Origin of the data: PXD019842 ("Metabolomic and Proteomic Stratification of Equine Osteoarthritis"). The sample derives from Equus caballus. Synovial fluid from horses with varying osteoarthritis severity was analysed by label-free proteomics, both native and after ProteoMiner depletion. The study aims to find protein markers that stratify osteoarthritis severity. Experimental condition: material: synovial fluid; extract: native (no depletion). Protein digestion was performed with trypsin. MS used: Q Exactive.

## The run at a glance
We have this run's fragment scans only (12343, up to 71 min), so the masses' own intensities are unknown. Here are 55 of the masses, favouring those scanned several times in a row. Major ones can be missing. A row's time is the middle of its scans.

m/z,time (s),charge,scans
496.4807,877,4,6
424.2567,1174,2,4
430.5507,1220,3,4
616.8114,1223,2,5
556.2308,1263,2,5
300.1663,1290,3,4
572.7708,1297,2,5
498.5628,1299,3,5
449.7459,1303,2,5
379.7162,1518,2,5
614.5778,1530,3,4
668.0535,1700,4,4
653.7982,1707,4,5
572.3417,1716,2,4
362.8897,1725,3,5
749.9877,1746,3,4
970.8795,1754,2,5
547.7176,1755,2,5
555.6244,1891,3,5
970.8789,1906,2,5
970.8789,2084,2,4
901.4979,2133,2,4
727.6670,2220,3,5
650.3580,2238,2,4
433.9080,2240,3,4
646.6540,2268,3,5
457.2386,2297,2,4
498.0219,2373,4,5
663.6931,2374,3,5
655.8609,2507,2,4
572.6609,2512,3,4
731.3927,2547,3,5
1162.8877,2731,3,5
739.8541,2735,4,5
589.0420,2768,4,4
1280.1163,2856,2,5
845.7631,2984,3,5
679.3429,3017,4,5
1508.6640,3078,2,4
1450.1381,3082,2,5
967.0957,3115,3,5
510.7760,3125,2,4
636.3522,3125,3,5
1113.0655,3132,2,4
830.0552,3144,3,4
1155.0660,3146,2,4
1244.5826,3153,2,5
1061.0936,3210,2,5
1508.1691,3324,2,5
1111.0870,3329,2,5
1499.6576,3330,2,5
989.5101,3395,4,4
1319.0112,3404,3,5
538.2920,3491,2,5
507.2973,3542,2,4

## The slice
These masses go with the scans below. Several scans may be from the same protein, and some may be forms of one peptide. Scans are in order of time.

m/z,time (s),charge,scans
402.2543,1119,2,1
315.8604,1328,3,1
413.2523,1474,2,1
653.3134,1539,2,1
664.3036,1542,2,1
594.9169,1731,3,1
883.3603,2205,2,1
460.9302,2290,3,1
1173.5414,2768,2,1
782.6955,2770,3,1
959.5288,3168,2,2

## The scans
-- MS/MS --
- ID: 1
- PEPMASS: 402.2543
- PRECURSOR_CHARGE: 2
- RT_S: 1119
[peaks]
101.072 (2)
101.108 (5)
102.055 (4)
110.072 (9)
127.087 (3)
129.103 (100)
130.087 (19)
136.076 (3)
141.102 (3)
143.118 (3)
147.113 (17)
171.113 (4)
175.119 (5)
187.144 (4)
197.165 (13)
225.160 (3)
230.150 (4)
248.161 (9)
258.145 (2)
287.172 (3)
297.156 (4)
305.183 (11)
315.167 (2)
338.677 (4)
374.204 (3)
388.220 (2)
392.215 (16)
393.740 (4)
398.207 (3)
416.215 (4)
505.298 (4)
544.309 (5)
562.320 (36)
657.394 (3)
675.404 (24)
Likeliest peptide: KLGLSGTK
Assignment confidence: almost certain
Not ruled out: -
Source protein: Xanthine dehydrogenase/oxidase (LOC100054601, A0A3Q2H3V8)
Marked peaks: a_1+ = 101.108, y_1-H2O+ = 129.103, y_1-NH3+ = 130.087, int. LG-CO = 143.118, y_1+ = 147.113, int. LG = 171.113, b_2-NH3+ = 225.160, y_2-H2O+ = 230.150, y_2+ = 248.161, int. GLS = 258.145, y_3-H2O+ = 287.172, y_3+ = 305.183, int. GLSG = 315.167, y_4-H2O+ = 374.204, y_4+ = 392.215, precursor-NH3++ = 393.740, y_5+ = 505.298, y_6-H2O+ = 544.309, y_6+ = 562.320, b_7+ = 657.394, y_7+ = 675.404

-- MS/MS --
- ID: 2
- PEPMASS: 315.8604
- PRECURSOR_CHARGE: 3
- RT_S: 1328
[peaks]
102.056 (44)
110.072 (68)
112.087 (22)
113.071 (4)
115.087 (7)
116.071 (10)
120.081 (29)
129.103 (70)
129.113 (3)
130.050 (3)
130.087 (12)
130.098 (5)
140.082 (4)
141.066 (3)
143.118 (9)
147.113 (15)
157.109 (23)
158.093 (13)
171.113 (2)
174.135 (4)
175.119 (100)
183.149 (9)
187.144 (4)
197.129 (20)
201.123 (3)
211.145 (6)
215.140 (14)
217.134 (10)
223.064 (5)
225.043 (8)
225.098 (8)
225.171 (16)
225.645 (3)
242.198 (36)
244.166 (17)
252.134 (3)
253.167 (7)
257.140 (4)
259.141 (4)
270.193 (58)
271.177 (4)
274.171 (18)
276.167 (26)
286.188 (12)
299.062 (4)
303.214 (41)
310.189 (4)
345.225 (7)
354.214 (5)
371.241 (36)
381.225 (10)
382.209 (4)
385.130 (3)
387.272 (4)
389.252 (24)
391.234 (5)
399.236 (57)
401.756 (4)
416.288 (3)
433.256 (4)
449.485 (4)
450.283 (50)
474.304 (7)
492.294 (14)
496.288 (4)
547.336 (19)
Likeliest peptide: RLEPFKR
Assignment confidence: almost certain
Not ruled out: -
Source protein: Xanthine dehydrogenase/oxidase (LOC100054601, A0A3Q2H3V8)
Marked peaks: imm. E = 102.056, imm. R-NH3 = 112.087, imm. F = 120.081, a_1+ = 129.113, y_1-H2O+ = 157.109, y_1-NH3+ = 158.093, y_1+ = 175.119, y_3-NH3++ = 217.134, y_3++ = 225.645, a_2+ = 242.198, b_2-NH3+ = 253.167, b_2+ = 270.193, y_4++ = 274.171, y_2-NH3+ = 286.188, y_2+ = 303.214, a_3+ = 371.241, b_3-H2O+ = 381.225, b_3-NH3+ = 382.209, b_3+ = 399.236, y_3-NH3+ = 433.256, y_3+ = 450.283, b_4+ = 496.288, y_4+ = 547.336

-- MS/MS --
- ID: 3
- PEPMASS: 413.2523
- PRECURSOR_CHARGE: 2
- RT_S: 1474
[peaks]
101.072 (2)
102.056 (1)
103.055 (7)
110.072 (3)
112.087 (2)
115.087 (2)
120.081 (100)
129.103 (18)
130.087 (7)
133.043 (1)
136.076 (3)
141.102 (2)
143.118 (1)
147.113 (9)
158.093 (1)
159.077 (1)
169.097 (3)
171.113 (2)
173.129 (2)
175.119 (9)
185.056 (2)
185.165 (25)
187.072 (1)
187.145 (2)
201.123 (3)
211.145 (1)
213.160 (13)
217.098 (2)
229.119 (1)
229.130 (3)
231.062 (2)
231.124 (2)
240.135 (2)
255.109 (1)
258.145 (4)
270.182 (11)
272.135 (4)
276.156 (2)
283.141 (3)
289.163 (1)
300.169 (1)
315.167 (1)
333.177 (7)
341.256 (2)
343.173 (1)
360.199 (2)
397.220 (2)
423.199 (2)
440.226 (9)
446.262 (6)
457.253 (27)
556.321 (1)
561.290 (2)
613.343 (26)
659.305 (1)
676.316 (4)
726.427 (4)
Likeliest peptide: VLGVPANR
Assignment confidence: almost certain
Not ruled out: -
Source protein: Xanthine dehydrogenase/oxidase (LOC100054601, A0A3Q2H3V8)
Marked peaks: imm. R-NH3 = 112.087, y_1-NH3+ = 158.093, y_1+ = 175.119, a_2+ = 185.165, b_2+ = 213.160, y_4++ = 229.130, b_3+ = 270.182, y_2-NH3+ = 272.135, int. PAN = 283.141, y_2+ = 289.163, y_3-NH3+ = 343.173, y_3+ = 360.199, y_4-NH3+ = 440.226, y_4+ = 457.253, y_5+ = 556.321, y_6+ = 613.343, y_7+ = 726.427

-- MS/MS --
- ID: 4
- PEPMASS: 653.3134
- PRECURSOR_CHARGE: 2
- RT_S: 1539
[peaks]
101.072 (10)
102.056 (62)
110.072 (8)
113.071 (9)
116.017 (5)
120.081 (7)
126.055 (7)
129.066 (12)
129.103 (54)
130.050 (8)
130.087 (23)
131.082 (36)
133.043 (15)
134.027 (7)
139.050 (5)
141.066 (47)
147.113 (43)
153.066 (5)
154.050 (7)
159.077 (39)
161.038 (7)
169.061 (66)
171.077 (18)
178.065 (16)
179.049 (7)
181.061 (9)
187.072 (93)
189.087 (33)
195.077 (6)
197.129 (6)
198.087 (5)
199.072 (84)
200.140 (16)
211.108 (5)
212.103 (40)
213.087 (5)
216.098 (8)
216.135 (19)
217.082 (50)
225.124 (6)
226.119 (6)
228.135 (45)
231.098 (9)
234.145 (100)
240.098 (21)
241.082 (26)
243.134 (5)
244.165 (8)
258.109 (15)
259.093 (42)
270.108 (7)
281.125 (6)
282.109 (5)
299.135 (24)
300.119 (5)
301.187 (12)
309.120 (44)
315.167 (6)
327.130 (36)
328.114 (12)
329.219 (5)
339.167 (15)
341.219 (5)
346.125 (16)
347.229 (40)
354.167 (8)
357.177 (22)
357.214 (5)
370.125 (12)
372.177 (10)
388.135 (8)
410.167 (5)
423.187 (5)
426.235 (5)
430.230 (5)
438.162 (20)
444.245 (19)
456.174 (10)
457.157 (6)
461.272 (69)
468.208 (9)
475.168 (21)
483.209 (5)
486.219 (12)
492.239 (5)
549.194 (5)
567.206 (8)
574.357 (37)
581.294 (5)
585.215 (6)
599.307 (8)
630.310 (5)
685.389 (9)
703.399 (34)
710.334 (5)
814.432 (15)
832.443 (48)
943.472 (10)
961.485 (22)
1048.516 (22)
Likeliest peptide: EGASEEEINLSK
Assignment confidence: almost certain
Not ruled out: -
Source protein: Carboxylic ester hydrolase (LOC100050685, A0A9L0SFT5)
Marked peaks: int. GA-CO = 101.072, a_1+ = 102.056, int. GA = 129.066, y_1-H2O+ = 129.103, y_1-NH3+ = 130.087, y_1+ = 147.113, a_2+ = 159.077, b_2-H2O+ = 169.061, b_2+ = 187.072, int. SE-CO = 189.087, int. GAS-H2O = 198.087, int. SE-H2O = 199.072, int. IN-CO = 200.140, int. GAS = 216.098, y_2-H2O+ = 216.135, int. SE = 217.082, int. EI-H2O = 225.124, int. IN = 228.135, int. EE-CO = 231.098, y_2+ = 234.145, b_3-H2O+ = 240.098, int. EE-H2O = 241.082, int. EI = 243.134, b_3+ = 258.109, int. EE = 259.093, int. NLS = 315.167, b_4-H2O+ = 327.130, int. SEE-H2O = 328.114, y_3-H2O+ = 329.219, int. EIN-H2O = 339.167, int. INL = 341.219, int. SEE = 346.125, y_3+ = 347.229, int. EEI-H2O = 354.167, int. EIN = 357.177, int. EEE-H2O = 370.125, int. EEI = 372.177, int. EEE = 388.135, y_4-NH3+ = 444.245, b_5-H2O+ = 456.174, y_4+ = 461.272, int. SEEE = 475.168, int. EEIN = 486.219, y_5+ = 574.357, b_6-H2O+ = 585.215, y_6-H2O+ = 685.389, y_6+ = 703.399, y_7-H2O+ = 814.432, y_7+ = 832.443, y_8-H2O+ = 943.472, y_8+ = 961.485, y_9+ = 1048.516

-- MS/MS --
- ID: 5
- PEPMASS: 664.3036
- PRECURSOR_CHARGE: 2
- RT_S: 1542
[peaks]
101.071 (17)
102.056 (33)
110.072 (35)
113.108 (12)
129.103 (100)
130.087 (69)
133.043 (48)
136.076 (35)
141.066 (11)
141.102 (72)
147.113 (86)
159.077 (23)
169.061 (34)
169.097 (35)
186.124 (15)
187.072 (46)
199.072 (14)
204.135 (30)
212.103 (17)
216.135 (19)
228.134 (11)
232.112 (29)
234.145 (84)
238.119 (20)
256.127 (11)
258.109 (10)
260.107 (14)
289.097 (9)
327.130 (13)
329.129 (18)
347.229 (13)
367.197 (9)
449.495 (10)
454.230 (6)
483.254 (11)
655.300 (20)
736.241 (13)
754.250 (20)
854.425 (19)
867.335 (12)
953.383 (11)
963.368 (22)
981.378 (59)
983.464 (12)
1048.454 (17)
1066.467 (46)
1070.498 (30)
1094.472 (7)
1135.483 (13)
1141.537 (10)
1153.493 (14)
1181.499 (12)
Compared with scan 4, the neutral mass is about 21.98 Da heavier. Shared peaks include that scan's b_2+, b_3+, y_1+, y_2+ and y_3+. Moved by the same mass: that scan's y_7+ to 854.425, y_8+ to 983.464, y_9+ to 1070.498.
Likeliest peptide: EGASEEEINLSK, carrying a sodium ion in place of a proton (+21.982 Da) at an undetermined site
Assignment confidence: highly likely
Not ruled out: -
Source protein: Carboxylic ester hydrolase (LOC100050685, A0A9L0SFT5)
Marked peaks: a_1+ = 102.056, y_1-H2O+ = 129.103, y_1-NH3+ = 130.087, y_1+ = 147.113, a_2+ = 159.077, b_2-H2O+ = 169.061, b_2+ = 187.072, y_2-H2O+ = 216.135, int. IN = 228.134, y_2+ = 234.145, b_3+ = 258.109, b_4-H2O+ = 327.130, y_3+ = 347.229, precursor-H2O++ = 655.300, b_7-H2O+ = 736.241, b_7+ = 754.250, y_7+ = 854.425, b_8+ = 867.335, a_9+ = 953.383, b_9-H2O+ = 963.368, b_9+ = 981.378, y_8+ = 983.464, a_10+ = 1066.467, y_9+ = 1070.498, b_10+ = 1094.472, y_10+ = 1141.537, a_11+ = 1153.493, b_11+ = 1181.499

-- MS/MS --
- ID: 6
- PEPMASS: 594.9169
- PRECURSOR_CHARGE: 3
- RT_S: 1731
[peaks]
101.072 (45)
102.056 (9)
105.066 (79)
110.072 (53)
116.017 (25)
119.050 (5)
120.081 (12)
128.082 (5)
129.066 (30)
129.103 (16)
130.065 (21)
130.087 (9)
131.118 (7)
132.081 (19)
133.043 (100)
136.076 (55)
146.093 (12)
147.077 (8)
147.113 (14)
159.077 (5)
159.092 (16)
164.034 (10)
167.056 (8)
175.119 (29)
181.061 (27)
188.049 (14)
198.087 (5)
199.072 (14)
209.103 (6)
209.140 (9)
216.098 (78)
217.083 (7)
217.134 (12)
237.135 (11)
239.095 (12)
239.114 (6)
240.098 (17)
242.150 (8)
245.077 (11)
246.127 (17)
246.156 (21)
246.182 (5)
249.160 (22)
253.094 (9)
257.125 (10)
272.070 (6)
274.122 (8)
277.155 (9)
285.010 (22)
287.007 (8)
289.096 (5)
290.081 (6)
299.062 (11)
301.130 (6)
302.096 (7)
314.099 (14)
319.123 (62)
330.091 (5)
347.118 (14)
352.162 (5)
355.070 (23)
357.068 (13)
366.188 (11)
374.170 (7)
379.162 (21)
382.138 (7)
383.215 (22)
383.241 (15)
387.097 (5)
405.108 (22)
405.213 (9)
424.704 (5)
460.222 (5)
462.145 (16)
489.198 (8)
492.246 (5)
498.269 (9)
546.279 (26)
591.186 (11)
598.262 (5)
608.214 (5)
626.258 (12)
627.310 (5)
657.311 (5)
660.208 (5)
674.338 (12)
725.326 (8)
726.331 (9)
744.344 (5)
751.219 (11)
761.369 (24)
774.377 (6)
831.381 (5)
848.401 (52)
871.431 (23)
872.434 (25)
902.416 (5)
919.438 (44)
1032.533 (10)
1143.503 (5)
Likeliest peptide: C(+57.02)WDEC(+57.02)LASSQYHAR
Assignment confidence: almost certain
Not ruled out: -
Source protein: Xanthine dehydrogenase/oxidase (LOC100054601, A0A3Q2H3V8)
Marked peaks: imm. Q = 101.072, imm. E = 102.056, imm. H = 110.072, a_1+ = 133.043, imm. Y = 136.076, imm. W = 159.092, y_1+ = 175.119, y_2+ = 246.156, a_2+ = 319.123, b_2+ = 347.118, y_3-NH3+ = 366.188, int. ASSQ = 374.170, int. SQY = 379.162, y_3+ = 383.215, int. DEC(+57.02)-H2O = 387.097, int. DEC(+57.02) = 405.108, y_7++ = 424.704, y_8++ = 460.222, b_3+ = 462.145, y_4+ = 546.279, b_4+ = 591.186, y_5-NH3+ = 657.311, y_5+ = 674.338, y_6-NH3+ = 744.344, b_5+ = 751.219, y_6+ = 761.369, y_7-NH3+ = 831.381, y_7+ = 848.401, y_8-NH3+ = 902.416, y_8+ = 919.438, y_9+ = 1032.533

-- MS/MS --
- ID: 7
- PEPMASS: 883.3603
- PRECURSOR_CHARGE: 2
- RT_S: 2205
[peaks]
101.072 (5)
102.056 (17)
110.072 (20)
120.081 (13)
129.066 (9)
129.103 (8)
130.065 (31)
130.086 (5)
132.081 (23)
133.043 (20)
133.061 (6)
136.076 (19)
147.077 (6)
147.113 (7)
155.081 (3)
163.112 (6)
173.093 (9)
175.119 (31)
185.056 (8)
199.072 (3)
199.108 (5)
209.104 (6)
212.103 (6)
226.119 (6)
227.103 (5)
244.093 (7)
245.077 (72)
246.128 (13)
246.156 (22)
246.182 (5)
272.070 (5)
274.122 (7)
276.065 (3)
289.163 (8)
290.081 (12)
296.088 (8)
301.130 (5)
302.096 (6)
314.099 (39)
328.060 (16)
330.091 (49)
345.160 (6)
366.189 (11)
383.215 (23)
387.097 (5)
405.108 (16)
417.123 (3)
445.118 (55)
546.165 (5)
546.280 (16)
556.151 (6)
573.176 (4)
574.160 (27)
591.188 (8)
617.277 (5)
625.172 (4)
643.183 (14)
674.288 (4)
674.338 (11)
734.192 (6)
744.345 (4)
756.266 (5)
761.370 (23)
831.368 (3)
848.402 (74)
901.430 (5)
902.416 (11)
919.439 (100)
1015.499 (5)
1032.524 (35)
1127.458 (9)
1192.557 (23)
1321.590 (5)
Compared with scan 6, the neutral mass is about 17.02 Da lighter. Shared peaks include scan 6's y_2+, y_3+, y_4+, y_5+, y_6+, y_7+, y_8+ and y_9+. Shifted by that mass: scan 6's b_2+ to 330.091, b_3+ to 445.118, b_4+ to 574.160, b_5+ to 734.192.
Likeliest peptide: C(+39.99)WDEC(+57.02)LASSQYHAR
Assignment confidence: more likely than not
Not ruled out: -
Source protein: Xanthine dehydrogenase/oxidase (LOC100054601, A0A3Q2H3V8), if the peptide is right
Marked peaks: imm. Q = 101.072, imm. E = 102.056, imm. H = 110.072, imm. C(cam) = 133.043, imm. Y = 136.076, y_1+ = 175.119, int. HA = 209.104, int. DE = 245.077, int. C(+57.02)L-CO = 246.128, y_2+ = 246.156, int. EC(+57.02)-H2O = 272.070, int. C(+57.02)L = 274.122, int. EC(+57.02) = 290.081, int. YH = 301.130, a_2+ = 302.096, b_2+ = 330.091, int. C(+57.02)LA = 345.160, y_3-NH3+ = 366.189, y_3+ = 383.215, int. DEC(+57.02)-H2O = 387.097, int. DEC(+57.02) = 405.108, a_3+ = 417.123, b_3+ = 445.118, a_4+ = 546.165, y_4+ = 546.280, b_4-H2O+ = 556.151, b_4+ = 574.160, int. WDEC(+57.02) = 591.188, y_5+ = 674.338, b_5+ = 734.192, y_6-NH3+ = 744.345, y_6+ = 761.370, y_7-NH3+ = 831.368, y_7+ = 848.402, y_8-H2O+ = 901.430, y_8-NH3+ = 902.416, y_8+ = 919.439, y_9-NH3+ = 1015.499, y_9+ = 1032.524, y_10+ = 1192.557, y_11+ = 1321.590

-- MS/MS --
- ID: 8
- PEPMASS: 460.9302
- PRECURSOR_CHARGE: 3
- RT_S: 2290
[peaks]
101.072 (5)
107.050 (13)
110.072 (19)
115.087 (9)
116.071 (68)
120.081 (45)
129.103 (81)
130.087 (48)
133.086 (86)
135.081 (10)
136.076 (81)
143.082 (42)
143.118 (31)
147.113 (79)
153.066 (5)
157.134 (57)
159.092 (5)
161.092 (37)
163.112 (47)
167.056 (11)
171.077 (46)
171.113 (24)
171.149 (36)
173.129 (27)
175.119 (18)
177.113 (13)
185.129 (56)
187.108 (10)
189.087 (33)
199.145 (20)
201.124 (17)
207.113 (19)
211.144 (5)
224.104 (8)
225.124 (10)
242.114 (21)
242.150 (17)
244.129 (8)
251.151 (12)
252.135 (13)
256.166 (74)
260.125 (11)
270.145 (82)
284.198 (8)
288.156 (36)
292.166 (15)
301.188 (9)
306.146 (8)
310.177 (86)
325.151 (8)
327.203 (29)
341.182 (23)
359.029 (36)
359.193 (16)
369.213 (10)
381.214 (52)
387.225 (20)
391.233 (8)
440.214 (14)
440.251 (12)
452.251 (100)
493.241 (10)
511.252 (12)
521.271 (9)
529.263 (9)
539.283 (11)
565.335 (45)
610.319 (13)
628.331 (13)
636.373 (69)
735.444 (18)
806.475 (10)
Likeliest peptide: STVVSTAVALAAYK
Assignment confidence: almost certain
Not ruled out: -
Source protein: Xanthine dehydrogenase/oxidase (LOC100054601, A0A3Q2H3V8)
Marked peaks: int. AA-CO = 115.087, y_1-H2O+ = 129.103, y_1-NH3+ = 130.087, imm. Y = 136.076, int. AA = 143.082, int. AV-CO = 143.118, y_1+ = 147.113, int. AL-CO = 157.134, a_2+ = 161.092, b_2-H2O+ = 171.077, int. AV = 171.113, int. VV-CO = 171.149, int. TV-CO = 173.129, int. AL = 185.129, int. VS = 187.108, b_2+ = 189.087, int. VV = 199.145, int. TV = 201.124, int. STA-H2O = 242.114, int. AVA = 242.150, int. ALA = 256.166, int. STA = 260.125, b_3-H2O+ = 270.145, int. VAL = 284.198, b_3+ = 288.156, y_2-H2O+ = 292.166, int. AAY = 306.146, y_2+ = 310.177, int. ALAA = 327.203, int. VSTA = 359.193, b_4-H2O+ = 369.213, y_3+ = 381.214, b_4+ = 387.225, y_4+ = 452.251, y_5+ = 565.335, b_7-H2O+ = 628.331, y_6+ = 636.373, y_7+ = 735.444, y_8+ = 806.475

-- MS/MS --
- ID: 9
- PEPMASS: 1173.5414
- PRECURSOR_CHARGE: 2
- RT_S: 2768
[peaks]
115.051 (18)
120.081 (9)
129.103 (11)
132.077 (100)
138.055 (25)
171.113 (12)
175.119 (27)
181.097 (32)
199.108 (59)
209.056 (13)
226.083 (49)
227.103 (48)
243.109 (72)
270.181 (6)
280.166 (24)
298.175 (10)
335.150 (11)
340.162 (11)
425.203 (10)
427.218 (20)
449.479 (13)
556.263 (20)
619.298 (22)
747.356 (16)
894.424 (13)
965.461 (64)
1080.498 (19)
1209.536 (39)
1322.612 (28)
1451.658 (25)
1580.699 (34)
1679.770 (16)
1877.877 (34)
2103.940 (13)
Likeliest peptide: NQPEPTVEEIEDAFQGNLC(+57.02)R
Assignment confidence: almost certain
Not ruled out: -
Source protein: Xanthine dehydrogenase/oxidase (LOC100054601, A0A3Q2H3V8)
Marked peaks: imm. F = 120.081, int. PT-CO = 171.113, y_1+ = 175.119, int. PT-H2O = 181.097, int. PT = 199.108, b_2-NH3+ = 226.083, int. PE = 227.103, b_2+ = 243.109, int. PTV-H2O = 280.166, int. PTV = 298.175, y_2+ = 335.150, b_3+ = 340.162, int. PEPT = 425.203, int. EPTV = 427.218, int. PTVEE = 556.263, y_5+ = 619.298, y_6+ = 747.356, y_7+ = 894.424, y_8+ = 965.461, y_9+ = 1080.498, y_10+ = 1209.536, y_11+ = 1322.612, y_12+ = 1451.658, y_13+ = 1580.699, y_14+ = 1679.770, y_16+ = 1877.877

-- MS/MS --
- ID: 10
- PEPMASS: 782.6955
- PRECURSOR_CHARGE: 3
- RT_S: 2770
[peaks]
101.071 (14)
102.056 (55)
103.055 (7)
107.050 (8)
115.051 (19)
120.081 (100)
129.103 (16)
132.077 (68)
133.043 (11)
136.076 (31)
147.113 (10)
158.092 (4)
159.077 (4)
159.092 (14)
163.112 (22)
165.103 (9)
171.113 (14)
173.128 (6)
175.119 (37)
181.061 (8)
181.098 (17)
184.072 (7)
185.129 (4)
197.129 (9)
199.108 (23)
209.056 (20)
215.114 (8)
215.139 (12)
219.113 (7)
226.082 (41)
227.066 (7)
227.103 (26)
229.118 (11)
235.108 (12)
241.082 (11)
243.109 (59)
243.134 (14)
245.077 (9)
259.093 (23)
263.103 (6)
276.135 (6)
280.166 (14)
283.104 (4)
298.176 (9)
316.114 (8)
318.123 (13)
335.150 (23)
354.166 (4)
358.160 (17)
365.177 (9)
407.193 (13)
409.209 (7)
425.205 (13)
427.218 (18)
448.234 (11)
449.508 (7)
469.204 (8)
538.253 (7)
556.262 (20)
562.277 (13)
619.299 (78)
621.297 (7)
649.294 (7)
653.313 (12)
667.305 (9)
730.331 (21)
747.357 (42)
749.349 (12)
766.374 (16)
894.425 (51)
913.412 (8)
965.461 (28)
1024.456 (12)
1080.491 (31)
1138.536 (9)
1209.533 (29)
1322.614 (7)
The same neutral mass as scan 9, at another charge and at about the same time. Shared peaks include that scan's y_2+, y_5+, y_6+, y_7+, y_8+, y_9+, y_10+ and y_11+.
Likeliest peptide: NQPEPTVEEIEDAFQGNLC(+57.02)R
Assignment confidence: almost certain
Not ruled out: -
Source protein: Xanthine dehydrogenase/oxidase (LOC100054601, A0A3Q2H3V8)
Marked peaks: imm. Q = 101.071, imm. E = 102.056, imm. F = 120.081, imm. C(cam) = 133.043, y_1-NH3+ = 158.092, int. PT-CO = 171.113, y_1+ = 175.119, int. PT-H2O = 181.098, int. PT = 199.108, a_2+ = 215.114, int. EI-CO = 215.139, int. AF = 219.113, b_2-NH3+ = 226.082, int. ED-H2O = 227.066, int. PE = 227.103, int. VE = 229.118, int. EE-H2O = 241.082, b_2+ = 243.109, int. EI = 243.134, int. ED = 245.077, int. EE = 259.093, int. FQ = 276.135, int. PTV-H2O = 280.166, int. PTV = 298.176, int. EDA = 316.114, y_2-NH3+ = 318.123, y_2+ = 335.150, int. VEE = 358.160, int. PEPT = 425.205, int. EPTV = 427.218, y_3+ = 448.234, b_4+ = 469.204, int. PTVEE = 556.262, y_4+ = 562.277, y_5+ = 619.299, b_6-H2O+ = 649.294, int. PEPTVE = 653.313, b_6+ = 667.305, y_6-NH3+ = 730.331, y_6+ = 747.357, b_7-NH3+ = 749.349, b_7+ = 766.374, y_7+ = 894.425, y_8+ = 965.461, b_9+ = 1024.456, y_9+ = 1080.491, y_10+ = 1209.533, y_11+ = 1322.614

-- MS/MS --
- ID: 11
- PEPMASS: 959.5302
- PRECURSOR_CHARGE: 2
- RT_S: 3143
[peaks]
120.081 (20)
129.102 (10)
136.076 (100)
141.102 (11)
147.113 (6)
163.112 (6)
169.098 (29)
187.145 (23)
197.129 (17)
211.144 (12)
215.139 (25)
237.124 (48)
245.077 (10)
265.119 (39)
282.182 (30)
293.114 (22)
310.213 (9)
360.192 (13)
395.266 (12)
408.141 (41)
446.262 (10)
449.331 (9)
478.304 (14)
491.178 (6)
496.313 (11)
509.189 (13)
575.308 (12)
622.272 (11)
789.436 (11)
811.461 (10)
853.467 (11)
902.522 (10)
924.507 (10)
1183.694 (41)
Likeliest peptide: ITYEDLPAIITIEDAIK
Assignment confidence: almost certain
Not ruled out: -
Source protein: Xanthine dehydrogenase/oxidase (LOC100054601, A0A3Q2H3V8)
Marked peaks: y_1-H2O+ = 129.102, imm. Y = 136.076, int. PA-CO = 141.102, y_1+ = 147.113, int. PA = 169.098, a_2+ = 187.145, b_2-H2O+ = 197.129, int. LP = 211.144, b_2+ = 215.139, int. TY-CO = 237.124, int. ED = 245.077, int. TY = 265.119, int. LPA = 282.182, int. YE = 293.114, b_3-H2O+ = 360.192, int. LPAI = 395.266, int. YED = 408.141, y_4+ = 446.262, int. PAIIT = 496.313, int. TYED = 509.189, y_5+ = 575.308, b_5+ = 622.272, y_7+ = 789.436, y_8+ = 902.522, y_11+ = 1183.694

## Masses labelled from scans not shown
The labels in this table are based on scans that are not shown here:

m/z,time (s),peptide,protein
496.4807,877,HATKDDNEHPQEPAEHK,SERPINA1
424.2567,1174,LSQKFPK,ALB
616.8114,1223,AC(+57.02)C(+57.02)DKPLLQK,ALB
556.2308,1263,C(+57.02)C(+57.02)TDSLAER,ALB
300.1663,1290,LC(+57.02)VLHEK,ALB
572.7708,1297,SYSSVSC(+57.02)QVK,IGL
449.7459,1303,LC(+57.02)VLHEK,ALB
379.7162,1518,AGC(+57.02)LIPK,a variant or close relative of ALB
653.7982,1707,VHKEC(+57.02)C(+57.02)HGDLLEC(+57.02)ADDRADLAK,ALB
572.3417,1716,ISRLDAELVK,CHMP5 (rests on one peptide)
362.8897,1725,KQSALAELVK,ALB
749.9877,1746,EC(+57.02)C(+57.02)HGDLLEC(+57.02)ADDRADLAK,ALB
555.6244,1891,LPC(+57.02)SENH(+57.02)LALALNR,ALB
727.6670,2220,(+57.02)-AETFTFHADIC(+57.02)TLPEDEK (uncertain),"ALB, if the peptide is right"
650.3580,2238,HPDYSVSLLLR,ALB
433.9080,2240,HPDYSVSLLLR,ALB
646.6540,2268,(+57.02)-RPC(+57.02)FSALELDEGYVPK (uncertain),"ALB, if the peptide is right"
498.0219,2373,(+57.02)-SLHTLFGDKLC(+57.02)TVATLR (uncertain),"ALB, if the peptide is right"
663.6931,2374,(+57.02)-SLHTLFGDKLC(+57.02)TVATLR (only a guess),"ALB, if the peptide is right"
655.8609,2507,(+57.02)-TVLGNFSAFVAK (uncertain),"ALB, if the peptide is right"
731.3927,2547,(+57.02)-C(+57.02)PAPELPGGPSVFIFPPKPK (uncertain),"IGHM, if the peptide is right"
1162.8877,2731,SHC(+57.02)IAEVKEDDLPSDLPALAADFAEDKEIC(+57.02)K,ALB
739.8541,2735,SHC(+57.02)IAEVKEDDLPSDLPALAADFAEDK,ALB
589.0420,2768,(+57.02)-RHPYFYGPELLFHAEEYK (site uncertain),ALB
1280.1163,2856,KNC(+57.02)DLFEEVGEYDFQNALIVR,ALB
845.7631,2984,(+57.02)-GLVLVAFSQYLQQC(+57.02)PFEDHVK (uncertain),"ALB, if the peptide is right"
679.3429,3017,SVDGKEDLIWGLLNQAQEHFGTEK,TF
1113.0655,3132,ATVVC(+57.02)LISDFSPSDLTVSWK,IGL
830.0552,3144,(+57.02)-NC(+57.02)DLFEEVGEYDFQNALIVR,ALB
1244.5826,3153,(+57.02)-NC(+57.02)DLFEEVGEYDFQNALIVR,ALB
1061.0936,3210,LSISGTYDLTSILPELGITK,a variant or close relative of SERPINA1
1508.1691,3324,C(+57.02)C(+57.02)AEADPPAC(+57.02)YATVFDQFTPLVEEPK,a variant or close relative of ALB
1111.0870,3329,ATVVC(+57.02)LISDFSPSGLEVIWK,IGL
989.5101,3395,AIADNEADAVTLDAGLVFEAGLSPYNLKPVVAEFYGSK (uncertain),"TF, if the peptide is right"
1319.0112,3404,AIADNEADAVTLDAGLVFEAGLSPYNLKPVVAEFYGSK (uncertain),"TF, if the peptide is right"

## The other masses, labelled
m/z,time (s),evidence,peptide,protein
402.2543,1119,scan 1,KLGLSGTK,Xanthine dehydrogenase/oxidase (A0A3Q2H3V8)
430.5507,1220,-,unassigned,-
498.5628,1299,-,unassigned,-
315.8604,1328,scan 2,RLEPFKR,Xanthine dehydrogenase/oxidase (A0A3Q2H3V8)
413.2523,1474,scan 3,VLGVPANR,Xanthine dehydrogenase/oxidase (A0A3Q2H3V8)
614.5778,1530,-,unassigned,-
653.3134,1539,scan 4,EGASEEEINLSK,Carboxylic ester hydrolase (A0A9L0SFT5)
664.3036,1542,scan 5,"EGASEEEINLSK, carrying a sodium ion in place of a proton (+21.982 Da) at an undetermined site",Carboxylic ester hydrolase (A0A9L0SFT5)
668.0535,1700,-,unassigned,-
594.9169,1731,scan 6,C(+57.02)WDEC(+57.02)LASSQYHAR,Xanthine dehydrogenase/oxidase (A0A3Q2H3V8)
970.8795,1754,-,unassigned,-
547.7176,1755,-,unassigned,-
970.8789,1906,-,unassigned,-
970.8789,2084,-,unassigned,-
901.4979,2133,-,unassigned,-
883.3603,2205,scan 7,C(+39.99)WDEC(+57.02)LASSQYHAR (uncertain),"Xanthine dehydrogenase/oxidase (A0A3Q2H3V8), if the peptide is right"
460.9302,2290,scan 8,STVVSTAVALAAYK,Xanthine dehydrogenase/oxidase (A0A3Q2H3V8)
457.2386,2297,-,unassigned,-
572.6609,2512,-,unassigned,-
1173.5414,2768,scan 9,NQPEPTVEEIEDAFQGNLC(+57.02)R,Xanthine dehydrogenase/oxidase (A0A3Q2H3V8)
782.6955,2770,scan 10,NQPEPTVEEIEDAFQGNLC(+57.02)R,Xanthine dehydrogenase/oxidase (A0A3Q2H3V8)
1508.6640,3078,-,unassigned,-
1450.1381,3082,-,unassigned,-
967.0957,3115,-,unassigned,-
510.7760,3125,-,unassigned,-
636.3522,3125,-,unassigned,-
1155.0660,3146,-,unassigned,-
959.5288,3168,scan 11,ITYEDLPAIITIEDAIK,Xanthine dehydrogenase/oxidase (A0A3Q2H3V8)
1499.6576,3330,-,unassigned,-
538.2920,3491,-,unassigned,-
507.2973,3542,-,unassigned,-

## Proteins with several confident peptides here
- Scans 1, 2, 3, 6, 8, 9, 10 and 11: 7 peptides of Xanthine dehydrogenase/oxidase (LOC100054601, A0A3Q2H3V8). These scans cover residues 33-40, 130-149, 689-705, 781-788, 807-820, 969-982 and 1102-1108 of its 1334 residues. Scan 7 may belong here too.